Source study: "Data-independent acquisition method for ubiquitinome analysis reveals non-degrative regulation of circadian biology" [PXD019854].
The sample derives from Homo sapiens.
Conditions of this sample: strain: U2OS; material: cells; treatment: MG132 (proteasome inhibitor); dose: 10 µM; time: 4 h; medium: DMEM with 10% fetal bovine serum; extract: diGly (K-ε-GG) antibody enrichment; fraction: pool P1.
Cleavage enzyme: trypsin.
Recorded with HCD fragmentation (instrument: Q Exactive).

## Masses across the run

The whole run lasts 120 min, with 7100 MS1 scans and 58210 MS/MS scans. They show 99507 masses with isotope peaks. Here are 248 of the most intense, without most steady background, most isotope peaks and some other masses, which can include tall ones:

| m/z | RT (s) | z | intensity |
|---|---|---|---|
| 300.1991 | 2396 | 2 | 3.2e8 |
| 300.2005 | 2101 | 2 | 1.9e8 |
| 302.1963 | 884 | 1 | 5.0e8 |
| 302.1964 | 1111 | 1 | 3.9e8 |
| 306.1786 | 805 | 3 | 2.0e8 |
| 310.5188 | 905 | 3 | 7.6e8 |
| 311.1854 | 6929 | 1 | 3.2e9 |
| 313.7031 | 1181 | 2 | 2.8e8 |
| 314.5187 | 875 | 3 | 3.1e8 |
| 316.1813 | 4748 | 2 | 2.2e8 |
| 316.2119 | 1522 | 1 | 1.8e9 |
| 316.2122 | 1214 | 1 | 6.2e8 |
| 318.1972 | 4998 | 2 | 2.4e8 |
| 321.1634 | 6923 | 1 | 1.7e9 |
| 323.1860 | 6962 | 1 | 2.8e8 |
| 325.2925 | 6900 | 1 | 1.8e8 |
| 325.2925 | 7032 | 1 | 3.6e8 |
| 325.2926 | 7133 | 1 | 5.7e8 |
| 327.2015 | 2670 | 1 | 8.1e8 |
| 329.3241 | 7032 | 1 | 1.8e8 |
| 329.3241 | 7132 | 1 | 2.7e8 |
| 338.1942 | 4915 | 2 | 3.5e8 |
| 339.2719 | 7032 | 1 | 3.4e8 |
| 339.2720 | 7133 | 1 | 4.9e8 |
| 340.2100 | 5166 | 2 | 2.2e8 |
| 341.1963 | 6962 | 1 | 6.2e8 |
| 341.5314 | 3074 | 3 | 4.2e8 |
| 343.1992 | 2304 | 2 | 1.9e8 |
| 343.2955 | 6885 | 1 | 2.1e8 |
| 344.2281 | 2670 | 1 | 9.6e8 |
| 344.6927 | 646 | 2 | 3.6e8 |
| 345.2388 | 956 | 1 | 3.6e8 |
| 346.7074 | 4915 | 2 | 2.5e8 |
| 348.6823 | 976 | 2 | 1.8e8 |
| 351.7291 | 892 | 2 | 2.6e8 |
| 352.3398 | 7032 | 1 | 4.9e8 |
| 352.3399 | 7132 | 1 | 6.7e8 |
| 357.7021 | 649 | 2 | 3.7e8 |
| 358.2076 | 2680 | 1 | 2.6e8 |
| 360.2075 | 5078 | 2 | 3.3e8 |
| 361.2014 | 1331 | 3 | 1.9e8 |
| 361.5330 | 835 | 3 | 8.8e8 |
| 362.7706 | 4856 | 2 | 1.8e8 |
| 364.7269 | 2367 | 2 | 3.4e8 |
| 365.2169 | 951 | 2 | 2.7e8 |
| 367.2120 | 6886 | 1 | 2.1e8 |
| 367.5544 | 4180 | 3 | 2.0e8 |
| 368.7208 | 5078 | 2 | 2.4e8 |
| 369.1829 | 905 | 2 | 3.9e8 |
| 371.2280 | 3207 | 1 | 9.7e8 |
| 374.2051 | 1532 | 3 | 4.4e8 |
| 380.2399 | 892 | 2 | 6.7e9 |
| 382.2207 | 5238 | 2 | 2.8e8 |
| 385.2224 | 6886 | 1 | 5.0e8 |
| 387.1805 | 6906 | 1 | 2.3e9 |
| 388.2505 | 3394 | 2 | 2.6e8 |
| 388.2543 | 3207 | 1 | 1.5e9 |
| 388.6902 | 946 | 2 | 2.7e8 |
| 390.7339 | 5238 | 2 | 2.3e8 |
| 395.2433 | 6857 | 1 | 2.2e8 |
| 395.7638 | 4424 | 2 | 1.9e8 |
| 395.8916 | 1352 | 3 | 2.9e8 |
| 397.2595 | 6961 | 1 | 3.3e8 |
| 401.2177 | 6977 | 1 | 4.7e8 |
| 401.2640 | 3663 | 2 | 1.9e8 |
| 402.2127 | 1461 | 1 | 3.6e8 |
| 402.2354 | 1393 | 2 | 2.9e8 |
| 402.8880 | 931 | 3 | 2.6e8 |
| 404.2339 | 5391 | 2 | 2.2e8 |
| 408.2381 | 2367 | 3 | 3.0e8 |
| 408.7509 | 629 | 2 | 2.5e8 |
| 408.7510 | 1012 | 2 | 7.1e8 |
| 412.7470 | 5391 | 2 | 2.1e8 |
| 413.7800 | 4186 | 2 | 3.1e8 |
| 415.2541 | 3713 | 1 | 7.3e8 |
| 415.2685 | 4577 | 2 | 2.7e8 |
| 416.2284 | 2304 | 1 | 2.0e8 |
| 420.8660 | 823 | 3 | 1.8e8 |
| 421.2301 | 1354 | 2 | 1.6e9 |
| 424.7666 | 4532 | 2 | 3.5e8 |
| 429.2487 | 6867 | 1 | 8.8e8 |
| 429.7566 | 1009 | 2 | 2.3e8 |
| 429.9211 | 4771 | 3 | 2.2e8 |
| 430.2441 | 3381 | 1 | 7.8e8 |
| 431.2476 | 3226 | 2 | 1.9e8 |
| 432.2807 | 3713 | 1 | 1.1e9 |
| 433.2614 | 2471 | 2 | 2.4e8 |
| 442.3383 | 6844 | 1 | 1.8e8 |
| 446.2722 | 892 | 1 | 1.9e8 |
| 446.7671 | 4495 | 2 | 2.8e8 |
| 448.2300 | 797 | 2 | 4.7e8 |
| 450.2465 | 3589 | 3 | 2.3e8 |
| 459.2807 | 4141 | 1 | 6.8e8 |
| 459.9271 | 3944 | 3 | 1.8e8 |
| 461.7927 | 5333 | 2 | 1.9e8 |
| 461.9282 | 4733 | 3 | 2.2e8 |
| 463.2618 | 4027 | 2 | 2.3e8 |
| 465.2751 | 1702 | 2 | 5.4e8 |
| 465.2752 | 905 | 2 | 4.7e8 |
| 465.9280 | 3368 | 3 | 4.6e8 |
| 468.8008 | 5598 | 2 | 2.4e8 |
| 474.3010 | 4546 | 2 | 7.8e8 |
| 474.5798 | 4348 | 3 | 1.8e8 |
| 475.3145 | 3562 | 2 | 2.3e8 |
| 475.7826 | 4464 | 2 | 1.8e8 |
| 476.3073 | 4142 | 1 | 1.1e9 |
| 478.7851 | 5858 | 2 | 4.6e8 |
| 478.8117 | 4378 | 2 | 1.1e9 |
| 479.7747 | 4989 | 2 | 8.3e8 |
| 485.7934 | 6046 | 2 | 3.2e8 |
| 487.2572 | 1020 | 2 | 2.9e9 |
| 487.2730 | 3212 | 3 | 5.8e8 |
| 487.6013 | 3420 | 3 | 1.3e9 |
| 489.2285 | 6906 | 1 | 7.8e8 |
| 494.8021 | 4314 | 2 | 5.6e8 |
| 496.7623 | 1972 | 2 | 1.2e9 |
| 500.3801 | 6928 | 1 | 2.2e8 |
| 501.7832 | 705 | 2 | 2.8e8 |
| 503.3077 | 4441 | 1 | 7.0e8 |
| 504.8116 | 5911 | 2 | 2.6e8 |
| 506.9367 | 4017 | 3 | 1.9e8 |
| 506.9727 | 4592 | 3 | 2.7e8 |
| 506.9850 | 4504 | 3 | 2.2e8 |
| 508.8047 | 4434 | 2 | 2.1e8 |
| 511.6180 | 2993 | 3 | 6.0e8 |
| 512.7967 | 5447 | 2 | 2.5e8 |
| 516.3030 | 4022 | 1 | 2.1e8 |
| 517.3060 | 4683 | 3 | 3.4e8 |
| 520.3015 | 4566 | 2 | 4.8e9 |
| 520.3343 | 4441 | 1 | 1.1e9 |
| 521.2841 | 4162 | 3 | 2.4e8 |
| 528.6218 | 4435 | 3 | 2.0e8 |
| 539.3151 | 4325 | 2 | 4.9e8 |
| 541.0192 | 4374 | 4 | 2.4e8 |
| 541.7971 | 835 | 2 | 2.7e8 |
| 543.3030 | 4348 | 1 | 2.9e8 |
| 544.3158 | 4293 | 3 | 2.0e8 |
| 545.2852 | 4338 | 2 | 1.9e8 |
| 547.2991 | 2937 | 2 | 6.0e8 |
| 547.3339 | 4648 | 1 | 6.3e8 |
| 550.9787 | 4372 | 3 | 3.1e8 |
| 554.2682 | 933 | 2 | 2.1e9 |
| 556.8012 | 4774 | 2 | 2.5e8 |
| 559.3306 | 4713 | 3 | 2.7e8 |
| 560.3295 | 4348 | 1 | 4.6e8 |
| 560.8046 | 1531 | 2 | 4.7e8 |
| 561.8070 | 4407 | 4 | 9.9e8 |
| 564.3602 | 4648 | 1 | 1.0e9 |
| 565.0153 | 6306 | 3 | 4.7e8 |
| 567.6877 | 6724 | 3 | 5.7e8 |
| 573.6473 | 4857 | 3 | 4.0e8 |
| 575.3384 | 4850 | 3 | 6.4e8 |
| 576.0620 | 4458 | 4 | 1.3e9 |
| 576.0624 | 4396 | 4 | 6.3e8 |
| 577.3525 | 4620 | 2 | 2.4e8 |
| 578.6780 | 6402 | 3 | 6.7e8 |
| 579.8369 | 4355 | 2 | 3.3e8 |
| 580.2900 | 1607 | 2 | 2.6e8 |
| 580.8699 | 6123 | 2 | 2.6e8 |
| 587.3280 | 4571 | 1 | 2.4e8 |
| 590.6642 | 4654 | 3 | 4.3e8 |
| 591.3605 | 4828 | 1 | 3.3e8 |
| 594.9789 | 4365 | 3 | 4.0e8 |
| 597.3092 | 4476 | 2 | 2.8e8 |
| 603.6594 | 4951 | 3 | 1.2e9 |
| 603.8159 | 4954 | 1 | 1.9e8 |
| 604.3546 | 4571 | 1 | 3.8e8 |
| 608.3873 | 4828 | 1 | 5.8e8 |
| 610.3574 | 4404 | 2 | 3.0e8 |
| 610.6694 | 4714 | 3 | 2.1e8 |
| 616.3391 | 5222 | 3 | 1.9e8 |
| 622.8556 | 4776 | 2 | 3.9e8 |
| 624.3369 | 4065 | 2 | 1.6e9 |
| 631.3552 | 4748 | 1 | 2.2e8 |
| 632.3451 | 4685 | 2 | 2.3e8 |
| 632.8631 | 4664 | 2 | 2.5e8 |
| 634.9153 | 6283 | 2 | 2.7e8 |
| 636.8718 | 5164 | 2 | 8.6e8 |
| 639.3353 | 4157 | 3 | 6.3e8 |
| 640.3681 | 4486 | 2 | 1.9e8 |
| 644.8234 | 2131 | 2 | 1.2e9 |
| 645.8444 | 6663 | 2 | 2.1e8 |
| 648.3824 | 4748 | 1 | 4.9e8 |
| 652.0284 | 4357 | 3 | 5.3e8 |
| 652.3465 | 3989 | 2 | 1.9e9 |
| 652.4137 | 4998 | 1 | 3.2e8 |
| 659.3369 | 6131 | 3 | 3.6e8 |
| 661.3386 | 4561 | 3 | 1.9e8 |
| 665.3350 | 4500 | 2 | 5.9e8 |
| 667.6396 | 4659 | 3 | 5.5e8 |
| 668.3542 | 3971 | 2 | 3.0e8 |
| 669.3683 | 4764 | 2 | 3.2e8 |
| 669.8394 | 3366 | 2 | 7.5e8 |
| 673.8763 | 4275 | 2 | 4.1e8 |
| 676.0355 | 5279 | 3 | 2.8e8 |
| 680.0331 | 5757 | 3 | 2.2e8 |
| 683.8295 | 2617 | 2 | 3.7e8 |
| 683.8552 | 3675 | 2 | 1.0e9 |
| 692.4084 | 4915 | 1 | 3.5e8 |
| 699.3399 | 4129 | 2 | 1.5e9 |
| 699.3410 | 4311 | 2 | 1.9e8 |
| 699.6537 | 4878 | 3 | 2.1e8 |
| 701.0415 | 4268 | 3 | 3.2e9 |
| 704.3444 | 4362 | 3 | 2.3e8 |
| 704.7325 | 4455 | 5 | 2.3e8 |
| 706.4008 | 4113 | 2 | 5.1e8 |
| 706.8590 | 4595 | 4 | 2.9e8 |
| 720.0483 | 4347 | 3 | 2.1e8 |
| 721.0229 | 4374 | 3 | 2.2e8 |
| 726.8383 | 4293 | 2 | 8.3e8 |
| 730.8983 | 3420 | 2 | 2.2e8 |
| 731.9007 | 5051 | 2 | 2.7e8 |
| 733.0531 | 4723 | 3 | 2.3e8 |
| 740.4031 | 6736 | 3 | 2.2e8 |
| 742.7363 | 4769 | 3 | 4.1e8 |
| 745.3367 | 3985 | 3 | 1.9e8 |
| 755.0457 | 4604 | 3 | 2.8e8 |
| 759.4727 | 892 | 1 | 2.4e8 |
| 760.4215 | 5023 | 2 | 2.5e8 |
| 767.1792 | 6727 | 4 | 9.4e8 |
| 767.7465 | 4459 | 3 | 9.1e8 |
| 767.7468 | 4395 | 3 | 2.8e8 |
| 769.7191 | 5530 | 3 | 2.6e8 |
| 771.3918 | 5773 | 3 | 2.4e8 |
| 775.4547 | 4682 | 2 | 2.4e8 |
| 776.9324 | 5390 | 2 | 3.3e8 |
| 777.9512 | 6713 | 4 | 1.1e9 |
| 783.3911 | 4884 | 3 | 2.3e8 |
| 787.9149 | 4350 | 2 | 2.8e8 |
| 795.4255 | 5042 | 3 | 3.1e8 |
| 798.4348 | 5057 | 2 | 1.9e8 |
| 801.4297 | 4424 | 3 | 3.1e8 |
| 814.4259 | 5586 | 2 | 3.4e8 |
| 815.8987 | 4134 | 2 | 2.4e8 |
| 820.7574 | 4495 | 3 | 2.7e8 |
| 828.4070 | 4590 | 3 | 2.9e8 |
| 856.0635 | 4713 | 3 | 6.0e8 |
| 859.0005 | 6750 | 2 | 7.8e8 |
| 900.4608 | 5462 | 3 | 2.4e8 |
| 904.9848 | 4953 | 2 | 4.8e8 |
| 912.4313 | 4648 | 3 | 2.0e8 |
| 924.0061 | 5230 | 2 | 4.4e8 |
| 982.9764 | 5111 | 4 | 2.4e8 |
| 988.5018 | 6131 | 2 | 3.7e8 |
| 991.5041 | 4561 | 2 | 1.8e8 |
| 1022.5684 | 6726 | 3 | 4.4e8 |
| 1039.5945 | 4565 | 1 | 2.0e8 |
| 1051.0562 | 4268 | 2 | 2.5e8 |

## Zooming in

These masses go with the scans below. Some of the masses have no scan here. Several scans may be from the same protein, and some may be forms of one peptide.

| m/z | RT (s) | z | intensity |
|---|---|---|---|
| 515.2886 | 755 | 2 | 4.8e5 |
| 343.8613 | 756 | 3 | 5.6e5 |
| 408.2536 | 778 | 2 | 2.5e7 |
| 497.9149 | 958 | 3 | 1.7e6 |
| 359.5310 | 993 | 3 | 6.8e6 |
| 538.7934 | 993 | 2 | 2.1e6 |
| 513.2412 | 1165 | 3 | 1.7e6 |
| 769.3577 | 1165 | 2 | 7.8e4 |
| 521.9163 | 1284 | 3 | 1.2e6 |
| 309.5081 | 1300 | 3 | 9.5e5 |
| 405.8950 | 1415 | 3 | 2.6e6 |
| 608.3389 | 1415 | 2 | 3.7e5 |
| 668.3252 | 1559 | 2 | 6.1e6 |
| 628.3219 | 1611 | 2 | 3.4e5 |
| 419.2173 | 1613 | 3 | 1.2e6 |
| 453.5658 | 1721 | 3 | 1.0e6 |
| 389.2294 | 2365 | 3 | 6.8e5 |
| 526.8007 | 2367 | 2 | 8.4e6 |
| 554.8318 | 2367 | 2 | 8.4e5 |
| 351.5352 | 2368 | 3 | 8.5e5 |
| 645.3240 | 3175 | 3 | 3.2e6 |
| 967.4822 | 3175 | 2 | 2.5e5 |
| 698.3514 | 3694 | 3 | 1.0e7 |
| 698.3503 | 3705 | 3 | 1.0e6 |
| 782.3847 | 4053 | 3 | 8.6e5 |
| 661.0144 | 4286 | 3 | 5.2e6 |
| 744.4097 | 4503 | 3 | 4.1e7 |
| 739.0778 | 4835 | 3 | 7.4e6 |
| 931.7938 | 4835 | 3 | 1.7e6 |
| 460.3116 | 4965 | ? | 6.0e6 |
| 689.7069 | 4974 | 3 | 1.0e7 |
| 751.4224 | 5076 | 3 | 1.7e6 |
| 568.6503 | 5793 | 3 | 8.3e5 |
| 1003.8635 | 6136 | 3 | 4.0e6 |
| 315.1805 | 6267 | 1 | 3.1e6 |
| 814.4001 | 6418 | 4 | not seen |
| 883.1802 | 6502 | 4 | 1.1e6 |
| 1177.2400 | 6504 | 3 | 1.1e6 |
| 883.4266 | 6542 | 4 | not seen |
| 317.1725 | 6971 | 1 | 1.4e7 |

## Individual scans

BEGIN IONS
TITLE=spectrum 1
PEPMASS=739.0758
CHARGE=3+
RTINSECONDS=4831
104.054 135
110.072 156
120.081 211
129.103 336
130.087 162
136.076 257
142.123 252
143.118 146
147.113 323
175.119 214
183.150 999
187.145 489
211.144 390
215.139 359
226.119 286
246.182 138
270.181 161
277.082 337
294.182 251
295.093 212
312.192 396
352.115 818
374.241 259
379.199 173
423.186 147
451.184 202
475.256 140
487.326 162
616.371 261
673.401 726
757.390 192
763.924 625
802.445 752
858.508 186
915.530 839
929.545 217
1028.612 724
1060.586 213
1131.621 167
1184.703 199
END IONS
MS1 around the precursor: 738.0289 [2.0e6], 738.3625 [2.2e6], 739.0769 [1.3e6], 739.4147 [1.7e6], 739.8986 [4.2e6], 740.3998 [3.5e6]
Best candidate: LTPITYPQGLAMAK[GG]EIGAVK [0.99]
Fragment matches: {"763.924": "y14 2+", "187.145": "a2", "312.192": "b3", "215.139": "b2", "129.103": "y1-H2O", "147.113": "y1", "616.371": "y6", "374.241": "y4", "136.076": "imm Y", "294.182": "b3-H2O", "929.545": "y8", "1060.586": "y9", "858.508": "y7", "1131.621": "y10", "130.087": "y1-NH3", "487.326": "y5", "475.256": "internal-PITY", "246.182": "y2", "104.054": "imm M"}

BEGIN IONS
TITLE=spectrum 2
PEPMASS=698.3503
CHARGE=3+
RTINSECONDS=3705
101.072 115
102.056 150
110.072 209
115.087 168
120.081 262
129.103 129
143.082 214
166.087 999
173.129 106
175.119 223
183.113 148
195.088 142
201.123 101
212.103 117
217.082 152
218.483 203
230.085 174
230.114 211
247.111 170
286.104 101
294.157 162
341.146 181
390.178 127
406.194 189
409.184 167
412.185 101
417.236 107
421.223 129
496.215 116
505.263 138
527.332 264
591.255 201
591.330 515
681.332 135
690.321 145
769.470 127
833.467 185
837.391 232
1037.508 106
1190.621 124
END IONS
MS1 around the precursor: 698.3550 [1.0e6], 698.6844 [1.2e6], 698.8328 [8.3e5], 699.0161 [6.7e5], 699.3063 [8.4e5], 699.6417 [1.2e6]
Best candidate: VM[Oxidation]ETQAQVDELK[GG]GIM[Oxidation]VR [0.90]
Fragment matches: {"591.330": "y5", "527.332": "y5-CH4SO", "175.119": "y1", "833.467": "y6", "247.111": "b2", "102.056": "imm E", "183.113": "b2-CH4SO", "421.223": "y3", "769.470": "y6-CH4SO", "1190.621": "y9", "101.072": "imm Q", "417.236": "y6 2+"}

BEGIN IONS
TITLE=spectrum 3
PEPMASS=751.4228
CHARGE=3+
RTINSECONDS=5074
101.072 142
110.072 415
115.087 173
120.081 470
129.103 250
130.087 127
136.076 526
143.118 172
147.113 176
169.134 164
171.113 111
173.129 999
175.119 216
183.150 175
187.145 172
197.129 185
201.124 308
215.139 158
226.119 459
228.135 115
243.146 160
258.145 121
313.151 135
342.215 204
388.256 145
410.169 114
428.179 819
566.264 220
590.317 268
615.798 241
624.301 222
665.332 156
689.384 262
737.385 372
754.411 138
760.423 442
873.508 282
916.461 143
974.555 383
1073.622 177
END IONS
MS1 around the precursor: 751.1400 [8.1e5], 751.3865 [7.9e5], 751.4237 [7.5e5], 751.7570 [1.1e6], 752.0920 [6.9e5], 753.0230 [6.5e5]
Best candidate: SLPQSDPVLK[GG]VTLAVSDLQK [0.90]
Fragment matches: {"173.129": "a2", "428.179": "internal-PQSD", "760.423": "y7", "974.555": "y9", "201.124": "b2", "873.508": "y8", "590.317": "y5", "689.384": "y6", "129.103": "y1-H2O", "624.301": "internal-PQSDPV", "1073.622": "y10", "147.113": "y1", "388.256": "y3", "101.072": "imm Q", "313.151": "internal-PQS", "130.087": "y1-NH3", "258.145": "y2-NH3"}

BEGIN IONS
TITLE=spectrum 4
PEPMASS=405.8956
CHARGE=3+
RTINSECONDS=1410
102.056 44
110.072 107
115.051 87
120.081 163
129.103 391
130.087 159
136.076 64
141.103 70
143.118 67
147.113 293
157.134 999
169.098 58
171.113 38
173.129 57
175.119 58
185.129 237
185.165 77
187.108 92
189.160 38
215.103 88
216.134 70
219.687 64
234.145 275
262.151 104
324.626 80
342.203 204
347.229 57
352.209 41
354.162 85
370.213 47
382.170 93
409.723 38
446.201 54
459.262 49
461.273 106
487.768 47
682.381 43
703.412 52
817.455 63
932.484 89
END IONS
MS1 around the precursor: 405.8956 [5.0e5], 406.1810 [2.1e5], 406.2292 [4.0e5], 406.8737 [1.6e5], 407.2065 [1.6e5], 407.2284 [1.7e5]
Best candidate: AIVDNK[GG]NLSK [0.99]
Fragment matches: {"157.134": "a2", "129.103": "y1-H2O", "147.113": "y1", "234.145": "y2", "185.129": "b2", "130.087": "y1-NH3", "461.273": "y4", "187.108": "internal-VD-CO", "932.484": "y7", "215.103": "internal-VD", "216.134": "y2-H2O", "817.455": "y6", "347.229": "y3", "703.412": "y5", "352.209": "y5 2+"}

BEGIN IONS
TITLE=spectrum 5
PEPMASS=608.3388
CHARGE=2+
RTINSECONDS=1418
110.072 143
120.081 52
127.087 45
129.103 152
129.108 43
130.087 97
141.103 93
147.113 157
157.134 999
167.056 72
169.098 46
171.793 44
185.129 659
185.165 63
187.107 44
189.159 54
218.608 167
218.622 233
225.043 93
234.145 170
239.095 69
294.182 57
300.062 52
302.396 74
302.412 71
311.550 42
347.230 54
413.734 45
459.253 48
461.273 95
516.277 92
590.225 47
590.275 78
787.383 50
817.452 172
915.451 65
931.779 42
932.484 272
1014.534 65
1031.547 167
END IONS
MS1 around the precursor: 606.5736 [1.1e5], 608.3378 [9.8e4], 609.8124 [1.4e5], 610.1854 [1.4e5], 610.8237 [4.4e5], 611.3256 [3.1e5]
Same neutral mass as scan 4, at another charge and at about the same time. The peaks in common include scan 4's b2, y1, y2, y3, y4, y6 and y7.
Best candidate: AIVDNK[GG]NLSK [0.99]
Fragment matches: {"157.134": "a2", "185.129": "b2", "932.484": "y7", "817.452": "y6", "234.145": "y2", "1031.547": "y8", "147.113": "y1", "129.103": "y1-H2O", "130.087": "y1-NH3", "461.273": "y4", "516.277": "y8 2+", "915.451": "y7-NH3", "1014.534": "y8-NH3", "347.230": "y3"}

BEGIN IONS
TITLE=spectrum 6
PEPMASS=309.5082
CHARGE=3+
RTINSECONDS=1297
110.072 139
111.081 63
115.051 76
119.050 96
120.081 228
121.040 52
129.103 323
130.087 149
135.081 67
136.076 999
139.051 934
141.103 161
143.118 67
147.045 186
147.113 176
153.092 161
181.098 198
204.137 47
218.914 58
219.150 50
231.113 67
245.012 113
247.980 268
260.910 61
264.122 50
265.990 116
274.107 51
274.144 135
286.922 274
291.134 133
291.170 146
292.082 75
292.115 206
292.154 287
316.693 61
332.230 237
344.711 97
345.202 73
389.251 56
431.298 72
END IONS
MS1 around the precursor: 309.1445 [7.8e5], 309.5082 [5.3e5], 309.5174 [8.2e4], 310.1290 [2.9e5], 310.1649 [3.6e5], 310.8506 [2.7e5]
Best candidate: no reliable match

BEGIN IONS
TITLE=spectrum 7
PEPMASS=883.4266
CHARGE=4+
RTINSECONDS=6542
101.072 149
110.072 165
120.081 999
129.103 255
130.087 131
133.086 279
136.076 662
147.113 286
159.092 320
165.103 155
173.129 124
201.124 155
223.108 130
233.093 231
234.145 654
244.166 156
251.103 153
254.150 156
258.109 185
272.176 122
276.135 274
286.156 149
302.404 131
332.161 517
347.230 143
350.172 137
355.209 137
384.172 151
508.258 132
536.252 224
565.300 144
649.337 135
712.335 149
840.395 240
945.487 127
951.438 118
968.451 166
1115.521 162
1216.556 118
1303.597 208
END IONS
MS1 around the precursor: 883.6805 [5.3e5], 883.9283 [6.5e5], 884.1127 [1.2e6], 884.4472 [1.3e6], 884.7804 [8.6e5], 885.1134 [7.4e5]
Best candidate: unassigned

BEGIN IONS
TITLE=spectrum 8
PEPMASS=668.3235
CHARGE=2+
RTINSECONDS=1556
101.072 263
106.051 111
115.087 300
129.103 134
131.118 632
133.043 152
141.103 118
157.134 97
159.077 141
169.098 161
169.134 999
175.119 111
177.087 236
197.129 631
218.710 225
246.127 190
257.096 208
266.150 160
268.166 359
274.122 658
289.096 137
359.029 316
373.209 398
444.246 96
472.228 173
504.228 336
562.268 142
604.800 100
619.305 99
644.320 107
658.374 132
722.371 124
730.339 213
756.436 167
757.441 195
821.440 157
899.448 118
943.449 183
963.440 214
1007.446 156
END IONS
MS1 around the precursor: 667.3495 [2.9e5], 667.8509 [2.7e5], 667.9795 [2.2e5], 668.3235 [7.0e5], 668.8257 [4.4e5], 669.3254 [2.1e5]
Best candidate: LC[Carbamidomethyl]QK[GG]TM[Oxidation]APVAS [0.99]
Fragment matches: {"274.122": "b2", "373.209": "y4", "268.166": "internal-APV", "101.072": "imm Q", "177.087": "y2", "963.440": "b7", "246.127": "a2", "133.043": "imm C(cam)", "562.268": "internal-K[GG]TM[Oxidation]A", "159.077": "y2-H2O", "899.448": "b7-CH4SO", "106.051": "y1", "644.320": "b4", "444.246": "y5"}

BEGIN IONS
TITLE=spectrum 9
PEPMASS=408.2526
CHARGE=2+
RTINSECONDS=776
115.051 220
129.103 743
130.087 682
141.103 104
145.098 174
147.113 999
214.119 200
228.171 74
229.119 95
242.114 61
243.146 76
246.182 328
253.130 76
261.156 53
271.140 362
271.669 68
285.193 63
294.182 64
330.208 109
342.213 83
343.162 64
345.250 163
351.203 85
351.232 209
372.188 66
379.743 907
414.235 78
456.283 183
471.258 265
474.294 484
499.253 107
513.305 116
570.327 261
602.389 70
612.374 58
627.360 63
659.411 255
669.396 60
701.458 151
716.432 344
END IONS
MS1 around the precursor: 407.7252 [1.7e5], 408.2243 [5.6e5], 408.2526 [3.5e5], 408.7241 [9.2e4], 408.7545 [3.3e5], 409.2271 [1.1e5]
Best candidate: NKEVVVK [0.99]
Fragment matches: {"147.113": "y1", "129.103": "y1-H2O", "130.087": "y1-NH3", "246.182": "y2", "471.258": "b4", "570.327": "b5", "351.232": "y6 2+", "456.283": "internal-KEVV", "345.250": "y3", "701.458": "y6", "243.146": "b2", "228.171": "y2-H2O", "372.188": "b3", "669.396": "b6"}

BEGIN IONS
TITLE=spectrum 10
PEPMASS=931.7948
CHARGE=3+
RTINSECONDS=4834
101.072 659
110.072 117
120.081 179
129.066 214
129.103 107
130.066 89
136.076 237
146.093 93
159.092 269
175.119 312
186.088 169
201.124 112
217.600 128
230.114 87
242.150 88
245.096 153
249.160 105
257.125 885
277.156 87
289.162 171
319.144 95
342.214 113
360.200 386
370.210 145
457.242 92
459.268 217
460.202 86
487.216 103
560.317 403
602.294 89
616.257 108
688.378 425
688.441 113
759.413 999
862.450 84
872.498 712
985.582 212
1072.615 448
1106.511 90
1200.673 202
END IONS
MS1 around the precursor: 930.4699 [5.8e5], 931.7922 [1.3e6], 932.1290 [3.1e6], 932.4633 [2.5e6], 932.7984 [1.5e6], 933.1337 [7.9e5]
Best candidate: AGQLSYK[GG]EDPM[Oxidation]GWQSLLAQTVANR [0.99]
Fragment matches: {"759.413": "y7", "257.125": "b3", "872.498": "y8", "101.072": "a2", "1072.615": "y10", "688.378": "y6", "560.317": "y5", "360.200": "y3", "175.119": "y1", "159.092": "imm W", "136.076": "imm Y", "459.268": "y4", "129.066": "b2", "985.582": "y9", "1200.673": "y11", "289.162": "y2", "186.088": "internal-GQ", "245.096": "internal-PM[Oxidation]", "370.210": "b4", "342.214": "a4", "201.124": "internal-LS", "616.257": "internal-PM[Oxidation]GWQ", "487.216": "internal-K[GG]ED", "457.242": "b5", "1106.511": "b9", "602.294": "b10 2+", "242.150": "internal-QL", "230.114": "internal-QT", "862.450": "b7"}

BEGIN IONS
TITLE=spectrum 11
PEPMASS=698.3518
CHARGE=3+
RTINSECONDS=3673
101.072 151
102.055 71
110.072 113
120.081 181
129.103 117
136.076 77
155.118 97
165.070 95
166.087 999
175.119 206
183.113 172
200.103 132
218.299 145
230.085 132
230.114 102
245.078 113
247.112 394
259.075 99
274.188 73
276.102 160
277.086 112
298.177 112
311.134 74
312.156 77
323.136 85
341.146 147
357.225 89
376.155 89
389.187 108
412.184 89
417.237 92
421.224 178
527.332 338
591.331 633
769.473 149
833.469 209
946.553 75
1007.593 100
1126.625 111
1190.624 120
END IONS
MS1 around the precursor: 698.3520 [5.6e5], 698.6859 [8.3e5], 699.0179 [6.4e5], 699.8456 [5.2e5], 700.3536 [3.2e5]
The same precursor as scan 2. Recurring here: scan 2's b2, y1, y3, y5, y6, y6 2+ and y9.
Best candidate: VM[Oxidation]ETQAQVDELK[GG]GIM[Oxidation]VR [0.99]
Fragment matches: {"591.331": "y5", "247.112": "b2", "527.332": "y5-CH4SO", "833.469": "y6", "175.119": "y1", "421.224": "y3", "183.113": "b2-CH4SO", "101.072": "imm Q", "769.473": "y6-CH4SO", "1190.624": "y9", "1126.625": "y9-CH4SO", "417.237": "y6 2+", "357.225": "y3-CH4SO", "376.155": "b3", "312.156": "b3-CH4SO", "946.553": "y7", "274.188": "y2", "102.055": "imm E"}

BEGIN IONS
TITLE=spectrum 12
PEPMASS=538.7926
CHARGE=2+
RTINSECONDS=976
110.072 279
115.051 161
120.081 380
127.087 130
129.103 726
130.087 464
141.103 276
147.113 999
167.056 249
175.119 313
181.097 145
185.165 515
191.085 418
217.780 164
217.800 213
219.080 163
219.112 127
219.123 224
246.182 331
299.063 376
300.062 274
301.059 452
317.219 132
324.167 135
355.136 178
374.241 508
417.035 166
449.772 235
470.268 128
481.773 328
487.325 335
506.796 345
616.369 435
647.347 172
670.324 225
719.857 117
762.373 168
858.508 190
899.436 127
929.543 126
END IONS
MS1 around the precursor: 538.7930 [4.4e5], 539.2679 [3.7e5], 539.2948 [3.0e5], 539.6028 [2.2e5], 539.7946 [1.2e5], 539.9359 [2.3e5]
Compared with scan 1, this peptide measures about 1138.63 Da lighter. The peaks in common include that scan's y1, y2, y4, y5, y6, y7 and y8.
Best candidate: M[Oxidation]AK[GG]EIGAVK [0.99]
Fragment matches: {"147.113": "y1", "129.103": "y1-H2O", "374.241": "y4", "130.087": "y1-NH3", "616.369": "y6", "191.085": "a2", "506.796": "precursor-CH4SO 2+", "487.325": "y5", "246.182": "y2", "858.508": "y7", "219.080": "b2", "317.219": "y3", "929.543": "y8"}

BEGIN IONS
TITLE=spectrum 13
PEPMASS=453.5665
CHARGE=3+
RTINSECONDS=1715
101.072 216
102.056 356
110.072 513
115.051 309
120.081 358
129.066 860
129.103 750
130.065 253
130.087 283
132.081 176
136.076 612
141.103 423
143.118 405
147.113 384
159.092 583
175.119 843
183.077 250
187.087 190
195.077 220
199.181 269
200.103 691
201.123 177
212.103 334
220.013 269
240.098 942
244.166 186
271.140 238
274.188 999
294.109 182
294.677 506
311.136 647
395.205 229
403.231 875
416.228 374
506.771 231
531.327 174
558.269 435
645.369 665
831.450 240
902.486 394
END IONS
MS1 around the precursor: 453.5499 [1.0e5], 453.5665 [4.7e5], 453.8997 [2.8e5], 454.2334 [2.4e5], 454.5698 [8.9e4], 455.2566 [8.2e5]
Best candidate: EQAQAWK[GG]EVR [0.99]
Fragment matches: {"274.188": "y2", "240.098": "b2-H2O", "403.231": "y3", "175.119": "y1", "200.103": "internal-QA", "645.369": "y4", "311.136": "b3-H2O", "159.092": "imm W", "558.269": "internal-WK[GG]E", "902.486": "y6", "416.228": "y5 2+", "102.056": "a1", "831.450": "y5", "271.140": "internal-AQA", "506.771": "y7-H2O 2+", "101.072": "imm Q"}

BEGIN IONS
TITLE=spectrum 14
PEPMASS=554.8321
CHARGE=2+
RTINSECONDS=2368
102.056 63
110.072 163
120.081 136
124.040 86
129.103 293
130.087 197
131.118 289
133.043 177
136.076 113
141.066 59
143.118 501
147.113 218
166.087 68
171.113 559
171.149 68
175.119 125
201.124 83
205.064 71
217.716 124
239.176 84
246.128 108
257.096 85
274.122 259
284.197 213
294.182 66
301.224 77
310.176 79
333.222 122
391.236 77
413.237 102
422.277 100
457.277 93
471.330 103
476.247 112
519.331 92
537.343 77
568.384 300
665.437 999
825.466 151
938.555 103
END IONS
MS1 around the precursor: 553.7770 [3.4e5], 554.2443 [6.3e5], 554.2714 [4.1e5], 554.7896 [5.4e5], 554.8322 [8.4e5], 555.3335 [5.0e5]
Best candidate: AVLC[Carbamidomethyl]PPPVKK [0.99]
Fragment matches: {"665.437": "y6", "171.113": "b2", "143.118": "a2", "568.384": "y5", "129.103": "y1-H2O", "274.122": "internal-LC[Carbamidomethyl]", "147.113": "y1", "284.197": "b3", "130.087": "y1-NH3", "133.043": "imm C(cam)", "825.466": "y7", "333.222": "y6 2+", "246.128": "internal-LC[Carbamidomethyl]-CO", "938.555": "y8", "471.330": "y4", "413.237": "y7 2+", "422.277": "internal-PPVK", "519.331": "internal-PPPVK", "391.236": "internal-PPPV", "294.182": "internal-PPV"}

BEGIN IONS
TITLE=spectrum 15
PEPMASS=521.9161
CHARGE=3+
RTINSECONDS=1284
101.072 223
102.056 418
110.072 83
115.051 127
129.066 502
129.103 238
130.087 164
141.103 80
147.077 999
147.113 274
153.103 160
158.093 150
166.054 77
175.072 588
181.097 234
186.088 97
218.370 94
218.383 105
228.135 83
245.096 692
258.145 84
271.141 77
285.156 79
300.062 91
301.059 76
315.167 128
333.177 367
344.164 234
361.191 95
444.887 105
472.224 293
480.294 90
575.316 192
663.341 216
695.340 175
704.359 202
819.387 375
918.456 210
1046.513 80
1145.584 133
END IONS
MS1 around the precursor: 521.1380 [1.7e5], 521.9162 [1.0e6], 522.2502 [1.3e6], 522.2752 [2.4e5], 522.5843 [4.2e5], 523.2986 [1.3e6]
Best candidate: SSPM[Oxidation]VQVDEK[GG]GEK [0.99]
Fragment matches: {"147.077": "a2", "245.096": "internal-PM[Oxidation]", "175.072": "b2", "102.056": "imm E", "819.387": "y6", "333.177": "y3", "472.224": "internal-PM[Oxidation]VQ", "147.113": "y1", "129.103": "y1-H2O", "344.164": "internal-PM[Oxidation]V", "101.072": "imm Q", "663.341": "y11-CH4SO 2+", "918.456": "y7", "704.359": "y5", "575.316": "y4", "695.340": "y11 2+", "130.087": "y1-NH3", "1145.584": "y9", "315.167": "y3-H2O", "258.145": "y2-H2O", "228.135": "internal-VQ", "1046.513": "y8"}

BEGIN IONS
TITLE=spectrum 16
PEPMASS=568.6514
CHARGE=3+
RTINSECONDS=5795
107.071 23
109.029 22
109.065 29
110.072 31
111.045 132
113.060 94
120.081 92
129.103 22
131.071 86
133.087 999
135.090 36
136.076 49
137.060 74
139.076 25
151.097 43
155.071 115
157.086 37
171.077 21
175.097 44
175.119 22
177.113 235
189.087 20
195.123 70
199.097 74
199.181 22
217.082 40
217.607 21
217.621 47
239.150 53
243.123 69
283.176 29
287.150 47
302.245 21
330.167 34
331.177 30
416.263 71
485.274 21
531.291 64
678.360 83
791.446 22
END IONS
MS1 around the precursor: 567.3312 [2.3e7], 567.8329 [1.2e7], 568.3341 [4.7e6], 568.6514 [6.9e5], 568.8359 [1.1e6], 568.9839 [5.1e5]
Best candidate: TDLVK[GG]ELLFDAIGR [0.90]
Fragment matches: {"120.081": "imm F", "678.360": "y6", "416.263": "y4", "531.291": "y5", "217.082": "b2", "330.167": "b3", "175.119": "y1", "791.446": "y7", "189.087": "a2"}

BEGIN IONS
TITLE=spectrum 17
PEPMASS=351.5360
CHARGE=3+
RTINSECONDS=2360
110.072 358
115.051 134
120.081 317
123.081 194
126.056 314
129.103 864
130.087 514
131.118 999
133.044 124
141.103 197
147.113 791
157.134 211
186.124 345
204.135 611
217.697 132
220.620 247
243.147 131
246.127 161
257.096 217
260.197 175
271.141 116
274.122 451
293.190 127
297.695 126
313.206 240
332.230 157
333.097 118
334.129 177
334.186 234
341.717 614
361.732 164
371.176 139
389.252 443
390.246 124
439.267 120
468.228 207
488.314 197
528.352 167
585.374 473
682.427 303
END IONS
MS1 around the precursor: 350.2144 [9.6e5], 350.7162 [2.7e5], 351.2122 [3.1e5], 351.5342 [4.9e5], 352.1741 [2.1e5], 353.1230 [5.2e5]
Best candidate: LC[Carbamidomethyl]PPPVK[GG]K [0.99]
Fragment matches: {"129.103": "y1-H2O", "147.113": "y1", "341.717": "y5 2+", "130.087": "y1-NH3", "585.374": "y4", "274.122": "b2", "389.252": "y2", "682.427": "y5", "468.228": "b4", "246.127": "a2", "371.176": "b3", "293.190": "y4 2+", "390.246": "y6 2+", "133.044": "imm C(cam)", "439.267": "internal-PVK[GG]"}

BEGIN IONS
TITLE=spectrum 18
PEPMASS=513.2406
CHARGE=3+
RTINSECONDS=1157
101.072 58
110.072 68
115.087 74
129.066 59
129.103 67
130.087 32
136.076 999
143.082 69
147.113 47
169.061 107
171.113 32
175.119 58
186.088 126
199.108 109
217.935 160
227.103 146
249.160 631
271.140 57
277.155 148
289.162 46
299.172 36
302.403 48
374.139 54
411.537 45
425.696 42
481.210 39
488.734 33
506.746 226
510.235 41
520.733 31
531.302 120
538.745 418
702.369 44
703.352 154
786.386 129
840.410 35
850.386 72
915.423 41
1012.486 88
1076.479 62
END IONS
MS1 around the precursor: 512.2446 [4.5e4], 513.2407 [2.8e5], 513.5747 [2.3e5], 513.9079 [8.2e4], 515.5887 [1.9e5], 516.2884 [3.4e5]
Best candidate: YLGQPEM[Oxidation]GDK[GG]NR [0.99]
Fragment matches: {"136.076": "imm Y", "249.160": "a2", "538.745": "y8 2+", "506.746": "y8-CH4SO 2+", "703.352": "y5", "277.155": "b2", "227.103": "internal-PE", "786.386": "y6-CH4SO", "186.088": "internal-GQ", "531.302": "y3", "199.108": "internal-PE-CO", "1012.486": "y8-CH4SO", "850.386": "y6", "1076.479": "y8", "175.119": "y1", "101.072": "imm Q", "374.139": "internal-PEM[Oxidation]", "289.162": "y2", "425.696": "y6 2+", "481.210": "y7-H2O 2+", "299.172": "internal-LGQ", "171.113": "internal-LG"}

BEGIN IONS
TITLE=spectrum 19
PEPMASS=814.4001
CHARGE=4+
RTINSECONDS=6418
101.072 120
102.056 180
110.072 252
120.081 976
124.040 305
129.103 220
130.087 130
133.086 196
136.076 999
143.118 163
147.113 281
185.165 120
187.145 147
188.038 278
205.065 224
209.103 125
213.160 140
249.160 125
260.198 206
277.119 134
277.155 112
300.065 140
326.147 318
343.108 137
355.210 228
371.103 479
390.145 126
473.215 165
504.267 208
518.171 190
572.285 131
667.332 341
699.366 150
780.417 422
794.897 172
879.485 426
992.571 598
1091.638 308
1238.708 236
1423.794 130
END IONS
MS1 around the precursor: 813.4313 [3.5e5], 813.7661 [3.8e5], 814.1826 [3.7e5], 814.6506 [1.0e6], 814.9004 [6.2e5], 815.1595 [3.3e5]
Best candidate: SSAVM[Oxidation]ALQEASEAYLVGLFEDTNLC[Carbamidomethyl]AIHAK [0.55]
Fragment matches: {"136.076": "imm Y", "120.081": "imm F", "147.113": "y1", "110.072": "imm H", "355.210": "y3", "129.103": "y1-H2O", "102.056": "imm E", "794.897": "y14 2+", "699.366": "y6", "130.087": "y1-NH3", "101.072": "imm Q"}

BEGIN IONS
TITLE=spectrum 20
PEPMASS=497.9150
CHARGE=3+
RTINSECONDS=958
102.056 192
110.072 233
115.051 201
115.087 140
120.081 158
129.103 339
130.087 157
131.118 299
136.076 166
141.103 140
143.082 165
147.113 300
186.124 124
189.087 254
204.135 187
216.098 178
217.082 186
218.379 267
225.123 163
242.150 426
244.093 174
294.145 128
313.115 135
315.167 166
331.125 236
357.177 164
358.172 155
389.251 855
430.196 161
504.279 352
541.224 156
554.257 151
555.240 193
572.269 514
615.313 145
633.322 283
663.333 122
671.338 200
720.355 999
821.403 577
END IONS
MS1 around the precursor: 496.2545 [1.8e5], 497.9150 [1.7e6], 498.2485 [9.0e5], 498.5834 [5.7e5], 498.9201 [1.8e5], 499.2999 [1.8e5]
Best candidate: IQDTNVTSEDK[GG]K [0.99]
Fragment matches: {"720.355": "y5", "389.251": "y2", "821.403": "y6", "572.269": "b5", "242.150": "b2", "504.279": "y3", "129.103": "y1-H2O", "147.113": "y1", "633.322": "y4", "189.087": "internal-TS", "331.125": "internal-DTN", "671.338": "b6", "555.240": "b5-NH3", "102.056": "imm E", "217.082": "internal-DT", "216.098": "internal-TN", "244.093": "internal-QD", "315.167": "internal-TNV", "357.177": "b3", "225.123": "b2-NH3", "430.196": "internal-DTNV", "130.087": "y1-NH3", "358.172": "internal-DK[GG]", "554.257": "b5-H2O", "615.313": "y4-H2O", "313.115": "internal-DTN-H2O"}

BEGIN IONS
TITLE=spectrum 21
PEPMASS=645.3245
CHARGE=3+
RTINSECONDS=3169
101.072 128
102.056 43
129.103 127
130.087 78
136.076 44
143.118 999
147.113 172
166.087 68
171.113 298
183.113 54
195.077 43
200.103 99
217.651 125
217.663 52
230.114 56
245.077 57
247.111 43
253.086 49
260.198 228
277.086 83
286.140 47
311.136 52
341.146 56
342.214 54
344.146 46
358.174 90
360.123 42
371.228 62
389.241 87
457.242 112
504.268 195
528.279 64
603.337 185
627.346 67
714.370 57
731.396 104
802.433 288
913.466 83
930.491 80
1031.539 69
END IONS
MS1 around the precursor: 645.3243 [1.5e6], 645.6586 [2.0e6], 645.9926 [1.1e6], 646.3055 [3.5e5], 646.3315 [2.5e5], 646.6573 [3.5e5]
Best candidate: GLDK[GG]VM[Oxidation]ETQAQVDELK [0.99]
Fragment matches: {"143.118": "a2", "171.113": "b2", "802.433": "y7", "260.198": "y2", "504.268": "y4", "603.337": "y5", "147.113": "y1", "101.072": "imm Q", "129.103": "y1-H2O", "457.242": "internal-DK[GG]V", "731.396": "y6", "200.103": "internal-QA", "358.174": "internal-DK[GG]", "389.241": "y3", "913.466": "y8-NH3", "277.086": "internal-M[Oxidation]E", "930.491": "y8", "130.087": "y1-NH3", "1031.539": "y9", "627.346": "b5", "528.279": "b4", "371.228": "y3-H2O", "714.370": "y6-NH3", "245.077": "internal-DE", "230.114": "internal-TQ", "342.214": "internal-K[GG]V", "286.140": "b3", "344.146": "internal-VDE", "102.056": "imm E", "247.111": "internal-VM[Oxidation]"}

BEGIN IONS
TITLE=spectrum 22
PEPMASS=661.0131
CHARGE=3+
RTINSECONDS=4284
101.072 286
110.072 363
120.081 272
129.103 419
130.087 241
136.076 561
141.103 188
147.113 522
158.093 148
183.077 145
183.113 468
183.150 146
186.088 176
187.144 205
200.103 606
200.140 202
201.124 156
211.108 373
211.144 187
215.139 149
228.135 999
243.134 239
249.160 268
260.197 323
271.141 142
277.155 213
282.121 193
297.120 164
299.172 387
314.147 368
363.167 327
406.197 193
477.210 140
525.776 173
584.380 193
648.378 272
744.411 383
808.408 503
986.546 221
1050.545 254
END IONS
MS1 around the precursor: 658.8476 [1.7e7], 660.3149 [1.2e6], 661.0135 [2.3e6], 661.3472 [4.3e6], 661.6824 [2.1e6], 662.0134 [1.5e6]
Best candidate: INAQYLEVK[GG]C[Carbamidomethyl]GAM[Oxidation]ILK [0.99]
Fragment matches: {"228.135": "b2", "200.103": "internal-AQ", "136.076": "imm Y", "147.113": "y1", "808.408": "y7", "129.103": "y1-H2O", "299.172": "b3", "744.411": "y7-CH4SO", "211.108": "b2-NH3", "314.147": "internal-NAQ", "363.167": "internal-AQY", "260.197": "y2", "101.072": "imm Q", "648.378": "y6", "249.160": "internal-YL-CO", "1050.545": "y8", "130.087": "y1-NH3", "243.134": "internal-LE", "986.546": "y8-CH4SO", "277.155": "internal-YL", "187.144": "y3 2+", "200.140": "a2", "584.380": "y6-CH4SO", "406.197": "internal-YLE", "186.088": "internal-NA", "525.776": "y8 2+", "215.139": "internal-LE-CO", "158.093": "internal-NA-CO", "477.210": "internal-NAQY"}

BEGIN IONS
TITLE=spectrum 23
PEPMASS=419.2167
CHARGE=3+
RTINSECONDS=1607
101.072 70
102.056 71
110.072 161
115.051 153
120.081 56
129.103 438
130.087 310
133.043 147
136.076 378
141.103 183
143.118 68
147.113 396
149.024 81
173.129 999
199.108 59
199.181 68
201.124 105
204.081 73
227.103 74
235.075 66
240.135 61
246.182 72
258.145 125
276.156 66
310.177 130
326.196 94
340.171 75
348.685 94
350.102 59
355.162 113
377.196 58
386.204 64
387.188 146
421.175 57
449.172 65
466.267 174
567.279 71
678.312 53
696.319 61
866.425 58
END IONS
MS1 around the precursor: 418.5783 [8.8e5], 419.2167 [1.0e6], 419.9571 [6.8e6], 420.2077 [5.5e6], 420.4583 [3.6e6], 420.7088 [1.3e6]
Best candidate: M[Oxidation]SDVVK[GG]GVYK [0.99]
Fragment matches: {"129.103": "y1-H2O", "147.113": "y1", "136.076": "imm Y", "130.087": "y1-NH3", "466.267": "y4", "310.177": "y2", "235.075": "b2", "449.172": "b4", "350.102": "b3", "421.175": "a4"}

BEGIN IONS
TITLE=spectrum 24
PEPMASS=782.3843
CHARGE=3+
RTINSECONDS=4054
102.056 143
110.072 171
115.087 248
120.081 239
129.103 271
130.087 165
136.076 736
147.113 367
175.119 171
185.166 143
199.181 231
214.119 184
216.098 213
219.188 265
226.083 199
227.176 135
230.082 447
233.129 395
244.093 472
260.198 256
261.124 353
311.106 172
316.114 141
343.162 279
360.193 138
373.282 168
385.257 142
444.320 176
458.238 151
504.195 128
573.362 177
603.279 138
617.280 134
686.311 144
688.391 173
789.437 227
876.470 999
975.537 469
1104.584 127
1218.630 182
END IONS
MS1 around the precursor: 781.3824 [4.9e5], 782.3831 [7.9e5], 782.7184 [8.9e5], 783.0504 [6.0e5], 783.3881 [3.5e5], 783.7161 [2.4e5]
Best candidate: YM[Oxidation]K[GG]NTPYVNEVSTDEALLK [0.99]
Fragment matches: {"876.470": "y8", "136.076": "imm Y", "244.093": "internal-NE", "975.537": "y9", "233.129": "internal-PY-CO", "147.113": "y1", "261.124": "internal-PY", "343.162": "internal-VNE", "129.103": "y1-H2O", "260.198": "y2", "199.181": "internal-LL-CO", "789.437": "y7", "216.098": "internal-NT", "226.083": "internal-NE-H2O", "214.119": "internal-VN", "1218.630": "y11", "573.362": "y5", "444.320": "y4", "688.391": "y6", "311.106": "b2", "373.282": "y3", "130.087": "y1-NH3", "458.238": "internal-K[GG]NT", "102.056": "imm E", "316.114": "internal-DEA", "360.193": "internal-PYV", "603.279": "internal-PYVNE", "227.176": "internal-LL", "1104.584": "y10"}

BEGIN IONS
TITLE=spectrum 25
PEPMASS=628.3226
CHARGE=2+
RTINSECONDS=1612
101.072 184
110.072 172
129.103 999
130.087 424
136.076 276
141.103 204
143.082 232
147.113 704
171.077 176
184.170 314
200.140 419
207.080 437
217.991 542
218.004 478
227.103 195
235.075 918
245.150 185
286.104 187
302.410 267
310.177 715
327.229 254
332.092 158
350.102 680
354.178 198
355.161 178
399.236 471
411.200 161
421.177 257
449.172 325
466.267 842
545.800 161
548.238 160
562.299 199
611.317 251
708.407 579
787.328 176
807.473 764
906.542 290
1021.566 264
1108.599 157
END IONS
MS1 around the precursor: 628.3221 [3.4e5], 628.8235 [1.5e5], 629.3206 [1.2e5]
The same neutral mass as scan 23, at another charge and at about the same time. Shared peaks include that scan's b2, b3, b4, y1, y2 and y4.
Best candidate: M[Oxidation]SDVVK[GG]GVYK [0.99]
Fragment matches: {"129.103": "y1-H2O", "235.075": "b2", "466.267": "y4", "807.473": "y6", "310.177": "y2", "147.113": "y1", "350.102": "b3", "708.407": "y5", "399.236": "internal-VK[GG]G", "207.080": "a2", "130.087": "y1-NH3", "449.172": "b4", "906.542": "y7", "136.076": "imm Y", "1021.566": "y8", "421.177": "a4", "562.299": "internal-K[GG]GVY", "286.104": "b3-CH4SO", "171.077": "b2-CH4SO", "545.800": "y9-H2O 2+", "548.238": "b5", "332.092": "b3-H2O", "1108.599": "y9"}

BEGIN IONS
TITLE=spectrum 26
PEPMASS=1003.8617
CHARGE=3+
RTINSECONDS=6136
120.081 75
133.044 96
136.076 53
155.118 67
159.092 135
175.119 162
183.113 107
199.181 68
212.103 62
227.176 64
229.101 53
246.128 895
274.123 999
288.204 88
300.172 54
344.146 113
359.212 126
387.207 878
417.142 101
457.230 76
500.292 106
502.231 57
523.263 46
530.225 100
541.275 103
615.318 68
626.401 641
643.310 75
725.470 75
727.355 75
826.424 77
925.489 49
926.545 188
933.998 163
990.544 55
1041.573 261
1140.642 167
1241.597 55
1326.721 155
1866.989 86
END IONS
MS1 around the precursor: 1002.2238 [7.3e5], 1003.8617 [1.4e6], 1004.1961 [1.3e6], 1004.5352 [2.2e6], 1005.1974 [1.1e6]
Best candidate: C[Carbamidomethyl]LILWDDILPNSK[GG]WVDSNVPQIIR with an M+1 precursor [0.99]
Fragment matches: {"274.123": "b2", "246.128": "a2", "387.207": "b3", "626.401": "y5", "1041.573": "y9", "926.545": "y8", "1140.642": "y10", "933.998": "y15 2+", "175.119": "y1", "1326.721": "y11", "159.092": "imm W", "359.212": "a3", "344.146": "internal-DDI", "500.292": "b4", "541.275": "internal-PNSK[GG]", "417.142": "internal-WDD", "530.225": "internal-LWDD", "133.044": "a1", "288.204": "y2", "1866.989": "y15", "826.424": "internal-PNSK[GG]WV", "457.230": "internal-DDIL", "725.470": "y6", "727.355": "internal-PNSK[GG]W", "199.181": "internal-LI-CO", "227.176": "internal-LI", "212.103": "internal-PN", "990.544": "y16 2+", "300.172": "internal-LW", "925.489": "y15-NH3 2+"}

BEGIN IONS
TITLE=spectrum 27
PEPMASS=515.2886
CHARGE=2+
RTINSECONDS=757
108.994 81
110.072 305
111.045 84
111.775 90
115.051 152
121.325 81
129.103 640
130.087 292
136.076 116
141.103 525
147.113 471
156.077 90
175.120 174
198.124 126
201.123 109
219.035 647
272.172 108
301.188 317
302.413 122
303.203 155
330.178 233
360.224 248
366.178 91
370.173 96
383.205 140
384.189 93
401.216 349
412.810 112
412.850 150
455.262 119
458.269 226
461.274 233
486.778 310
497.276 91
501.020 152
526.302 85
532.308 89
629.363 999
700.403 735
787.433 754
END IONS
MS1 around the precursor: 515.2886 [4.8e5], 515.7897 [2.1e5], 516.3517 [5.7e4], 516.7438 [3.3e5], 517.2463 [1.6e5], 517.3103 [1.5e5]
Best candidate: K[GG]SAPATGGVK [0.99]
Fragment matches: {"629.363": "y7", "787.433": "y9", "700.403": "y8", "129.103": "y1-H2O", "147.113": "y1", "401.216": "b3", "130.087": "y1-NH3", "360.224": "y4", "330.178": "b2", "461.274": "y5", "303.203": "y3", "115.051": "internal-GG", "383.205": "b3-H2O", "384.189": "b3-NH3", "532.308": "y6"}

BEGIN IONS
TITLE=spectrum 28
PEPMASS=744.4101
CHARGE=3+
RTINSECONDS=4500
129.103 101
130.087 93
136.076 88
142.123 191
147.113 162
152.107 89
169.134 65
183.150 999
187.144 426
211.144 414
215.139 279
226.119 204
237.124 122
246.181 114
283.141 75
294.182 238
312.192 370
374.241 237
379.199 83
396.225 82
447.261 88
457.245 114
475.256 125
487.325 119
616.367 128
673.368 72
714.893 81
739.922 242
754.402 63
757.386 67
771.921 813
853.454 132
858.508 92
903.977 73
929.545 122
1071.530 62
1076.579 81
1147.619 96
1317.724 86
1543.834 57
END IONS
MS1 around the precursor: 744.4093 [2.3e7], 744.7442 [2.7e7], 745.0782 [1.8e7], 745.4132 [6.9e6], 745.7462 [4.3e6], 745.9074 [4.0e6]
Relative to scan 1, this peptide measures about 16.00 Da heavier. The peaks in common include scan 1's b3, y1, y2, y4, y5, y6, y7 and y8. Shifted by that mass, divided by the ion's charge: that scan's y9 to 1076.579, y10 to 1147.619, y14 2+ to 771.921.
Best candidate: LTPITYPQGLAM[Oxidation]AK[GG]EIGAVK [0.99]
Fragment matches: {"183.150": "internal-PI-CO", "771.921": "y14 2+", "187.144": "a2", "211.144": "internal-PI", "312.192": "b3", "215.139": "b2", "739.922": "y14-CH4SO 2+", "294.182": "b3-H2O", "374.241": "y4", "226.119": "internal-PQ", "147.113": "y1", "853.454": "y15 2+", "616.367": "y6", "475.256": "internal-PITY", "929.545": "y8", "487.325": "y5", "246.181": "y2", "129.103": "y1-H2O", "1147.619": "y10", "130.087": "y1-NH3", "858.508": "y7", "136.076": "imm Y", "1317.724": "y12", "396.225": "internal-PQGL", "1076.579": "y9", "283.141": "internal-PQG", "903.977": "y16 2+"}

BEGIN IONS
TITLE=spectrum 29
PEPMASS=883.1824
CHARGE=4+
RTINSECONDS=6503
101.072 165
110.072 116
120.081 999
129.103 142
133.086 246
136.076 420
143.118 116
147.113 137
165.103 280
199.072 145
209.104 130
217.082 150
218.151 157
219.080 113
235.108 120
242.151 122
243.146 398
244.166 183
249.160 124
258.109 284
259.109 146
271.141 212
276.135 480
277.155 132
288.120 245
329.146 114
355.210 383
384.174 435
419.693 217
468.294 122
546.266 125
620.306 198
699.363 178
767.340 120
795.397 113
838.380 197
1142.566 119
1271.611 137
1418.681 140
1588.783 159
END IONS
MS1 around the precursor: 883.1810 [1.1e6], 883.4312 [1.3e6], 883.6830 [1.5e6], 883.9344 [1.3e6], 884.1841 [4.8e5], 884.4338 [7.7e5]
Best candidate: FQSSAVM[Oxidation]ALQEASEAYLVGLFEDTNLC[Carbamidomethyl]AIHAK [0.90]
Fragment matches: {"120.081": "imm F", "276.135": "b2", "136.076": "imm Y", "355.210": "y3", "258.109": "internal-QE", "288.120": "internal-EAS", "620.306": "b6", "838.380": "b8", "699.363": "y6", "101.072": "imm Q", "1588.783": "y14", "218.151": "y2", "217.082": "internal-SE", "259.109": "b2-NH3", "199.072": "internal-SE-H2O", "129.103": "y1-H2O", "1418.681": "y12", "1271.611": "y11", "147.113": "y1", "277.155": "internal-YL", "209.104": "internal-HA", "249.160": "internal-YL-CO", "468.294": "y4", "242.151": "internal-LQ", "235.108": "internal-AY", "767.340": "b7", "1142.566": "y10", "110.072": "imm H", "329.146": "internal-QEA", "219.080": "internal-M[Oxidation]A"}

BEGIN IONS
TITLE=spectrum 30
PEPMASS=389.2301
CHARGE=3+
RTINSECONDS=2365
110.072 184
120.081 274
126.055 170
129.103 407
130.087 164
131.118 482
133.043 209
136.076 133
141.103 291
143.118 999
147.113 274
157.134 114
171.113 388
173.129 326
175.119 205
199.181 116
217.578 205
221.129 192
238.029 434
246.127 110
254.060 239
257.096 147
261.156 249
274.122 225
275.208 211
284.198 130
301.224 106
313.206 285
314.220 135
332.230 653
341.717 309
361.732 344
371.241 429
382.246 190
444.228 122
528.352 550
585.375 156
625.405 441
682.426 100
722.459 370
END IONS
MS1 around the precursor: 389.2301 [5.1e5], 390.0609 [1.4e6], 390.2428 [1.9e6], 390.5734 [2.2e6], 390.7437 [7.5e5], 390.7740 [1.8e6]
Relative to scan 14, this peptide measures about 57.02 Da heavier. Shared peaks include that scan's b2, b3 and y1. Moved by the same mass, divided by the ion's charge: scan 14's y4 to 528.352, y5 to 625.405, y6 to 722.459, y6 2+ to 361.732.
Best candidate: AVLC[Carbamidomethyl]PPPVK[Carbamidomethyl]K [0.75]
Fragment matches: {"143.118": "a2", "332.230": "y2", "528.352": "y4", "625.405": "y5", "129.103": "y1-H2O", "171.113": "b2", "722.459": "y6", "361.732": "y6 2+", "313.206": "y5 2+", "147.113": "y1", "274.122": "internal-LC[Carbamidomethyl]", "133.043": "imm C(cam)", "382.246": "internal-PVK[Carbamidomethyl]", "130.087": "y1-NH3", "314.220": "y2-H2O", "284.198": "b3", "444.228": "b4", "246.127": "internal-LC[Carbamidomethyl]-CO"}

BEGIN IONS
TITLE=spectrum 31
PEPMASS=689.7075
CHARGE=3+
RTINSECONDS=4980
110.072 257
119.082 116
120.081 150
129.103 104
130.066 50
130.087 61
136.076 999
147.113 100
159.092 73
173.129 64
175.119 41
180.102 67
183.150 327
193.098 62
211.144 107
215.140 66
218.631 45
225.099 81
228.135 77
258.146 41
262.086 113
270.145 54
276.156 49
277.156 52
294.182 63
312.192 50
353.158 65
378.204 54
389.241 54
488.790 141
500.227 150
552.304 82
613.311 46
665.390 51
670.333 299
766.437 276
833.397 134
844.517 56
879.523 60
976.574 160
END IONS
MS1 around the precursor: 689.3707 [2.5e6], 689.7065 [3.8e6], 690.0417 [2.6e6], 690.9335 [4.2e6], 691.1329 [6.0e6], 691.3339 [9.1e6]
Best candidate: unassigned

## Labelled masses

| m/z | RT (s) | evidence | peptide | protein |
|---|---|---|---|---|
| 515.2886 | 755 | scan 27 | K[GG]SAPATGGVK | H3C15 (or a close relative) |
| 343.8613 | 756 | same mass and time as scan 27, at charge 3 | K[GG]SAPATGGVK | H3C15 (or a close relative) |
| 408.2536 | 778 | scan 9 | NKEVVVK | PASK |
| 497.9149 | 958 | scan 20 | IQDTNVTSEDK[GG]K | HAUS4 |
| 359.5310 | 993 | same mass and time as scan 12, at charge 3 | M[Oxidation]AK[GG]EIGAVK | RAC1 |
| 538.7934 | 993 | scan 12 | M[Oxidation]AK[GG]EIGAVK | RAC1 |
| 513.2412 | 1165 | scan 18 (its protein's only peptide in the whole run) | YLGQPEM[Oxidation]GDK[GG]NR | MED18 (rests on one peptide) |
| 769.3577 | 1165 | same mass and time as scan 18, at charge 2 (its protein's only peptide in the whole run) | YLGQPEM[Oxidation]GDK[GG]NR | MED18 (rests on one peptide) |
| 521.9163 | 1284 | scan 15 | SSPM[Oxidation]VQVDEK[GG]GEK | LARP4 |
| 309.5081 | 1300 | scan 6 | unknown | - |
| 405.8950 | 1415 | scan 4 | AIVDNK[GG]NLSK | DEPDC7 |
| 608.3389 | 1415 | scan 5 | AIVDNK[GG]NLSK | DEPDC7 |
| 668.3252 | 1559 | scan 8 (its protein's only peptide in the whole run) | LC[Carbamidomethyl]QK[GG]TM[Oxidation]APVAS | RFC2 (rests on one peptide) |
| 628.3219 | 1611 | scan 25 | M[Oxidation]SDVVK[GG]GVYK | LARP4 |
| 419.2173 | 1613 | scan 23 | M[Oxidation]SDVVK[GG]GVYK | LARP4 |
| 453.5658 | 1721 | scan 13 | EQAQAWK[GG]EVR | HAUS4 |
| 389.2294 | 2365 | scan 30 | AVLC[Carbamidomethyl]PPPVK[Carbamidomethyl]K (uncertain) | RAC1 (or a close relative), if the peptide is right |
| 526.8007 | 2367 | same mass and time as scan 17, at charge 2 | LC[Carbamidomethyl]PPPVK[GG]K | RAC1 (or a close relative) |
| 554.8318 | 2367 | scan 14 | AVLC[Carbamidomethyl]PPPVKK | RAC1 (or a close relative) |
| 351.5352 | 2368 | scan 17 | LC[Carbamidomethyl]PPPVK[GG]K | RAC1 (or a close relative) |
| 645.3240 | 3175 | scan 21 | GLDK[GG]VM[Oxidation]ETQAQVDELK | VAMP7 |
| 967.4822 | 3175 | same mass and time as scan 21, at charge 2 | GLDK[GG]VM[Oxidation]ETQAQVDELK | VAMP7 |
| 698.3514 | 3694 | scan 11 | VM[Oxidation]ETQAQVDELK[GG]GIM[Oxidation]VR | VAMP7 |
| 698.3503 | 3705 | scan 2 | VM[Oxidation]ETQAQVDELK[GG]GIM[Oxidation]VR | VAMP7 |
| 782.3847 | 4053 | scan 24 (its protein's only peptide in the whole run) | YM[Oxidation]K[GG]NTPYVNEVSTDEALLK | CENPE (rests on one peptide) |
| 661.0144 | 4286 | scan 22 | INAQYLEVK[GG]C[Carbamidomethyl]GAM[Oxidation]ILK | HAUS4 |
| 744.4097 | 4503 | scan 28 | LTPITYPQGLAM[Oxidation]AK[GG]EIGAVK | RAC1 |
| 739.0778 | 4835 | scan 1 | LTPITYPQGLAMAK[GG]EIGAVK | RAC1 |
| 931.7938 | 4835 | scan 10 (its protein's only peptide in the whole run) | AGQLSYK[GG]EDPM[Oxidation]GWQSLLAQTVANR | ANAPC1 (rests on one peptide) |
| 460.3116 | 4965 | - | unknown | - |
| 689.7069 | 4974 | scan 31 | unknown | - |
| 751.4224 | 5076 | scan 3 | SLPQSDPVLK[GG]VTLAVSDLQK | GLOD4 |
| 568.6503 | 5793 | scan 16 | TDLVK[GG]ELLFDAIGR | DEPDC7 |
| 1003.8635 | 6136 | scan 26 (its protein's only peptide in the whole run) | C[Carbamidomethyl]LILWDDILPNSK[GG]WVDSNVPQIIR with an M+1 precursor | ANAPC1 (rests on one peptide) |
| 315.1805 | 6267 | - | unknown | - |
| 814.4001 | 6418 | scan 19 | SSAVM[Oxidation]ALQEASEAYLVGLFEDTNLC[Carbamidomethyl]AIHAK (uncertain) | H3C15, if the peptide is right |
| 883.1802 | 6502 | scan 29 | FQSSAVM[Oxidation]ALQEASEAYLVGLFEDTNLC[Carbamidomethyl]AIHAK | H3C15 |
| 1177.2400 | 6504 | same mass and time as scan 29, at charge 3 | FQSSAVM[Oxidation]ALQEASEAYLVGLFEDTNLC[Carbamidomethyl]AIHAK | H3C15 |
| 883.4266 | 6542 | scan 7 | unknown | - |
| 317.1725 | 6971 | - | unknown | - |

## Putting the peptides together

- Scans 1, 12, 14, 17 and 28: 4 peptides of Ras-related C3 botulinum toxin substrate 1 (RAC1, P63000). These scans cover residues 134-153 and 175-184 of its 192 residues. 2 of the peptides could also come from a close relative. Scan 30 may belong here too.
- Scans 2, 11 and 21: 2 peptides of Vesicle-associated membrane protein 7 (VAMP7, P51809). These scans cover residues 122-142 of its 220 residues.
- Scans 4, 5 and 16: 2 peptides of DEP domain-containing protein 7 (DEPDC7, Q96QD5). These scans cover residues 295-308 and 393-402 of its 511 residues.
- Scans 10 and 26: 2 peptides of Anaphase-promoting complex subunit 1 (ANAPC1, Q9H1A4). These scans cover residues 1412-1435 and 1703-1726 of its 1944 residues.
- Scans 13, 20 and 22: 3 peptides of HAUS augmin-like complex subunit 4 (HAUS4, Q9H6D7). These scans cover residues 63-72, 99-110 and 263-278 of its 363 residues.
- Scans 15, 23 and 25: 2 peptides of La-related protein 4 (LARP4, Q71RC2). These scans cover residues 179-191 and 504-513 of its 724 residues.
- Scans 27 and 29: 2 peptides of Histone H3.2 (H3C15, Q71DI3). These scans cover residues 28-37 and 85-116 of its 136 residues. 1 of the peptides could also come from a close relative. Scan 19 may belong here too.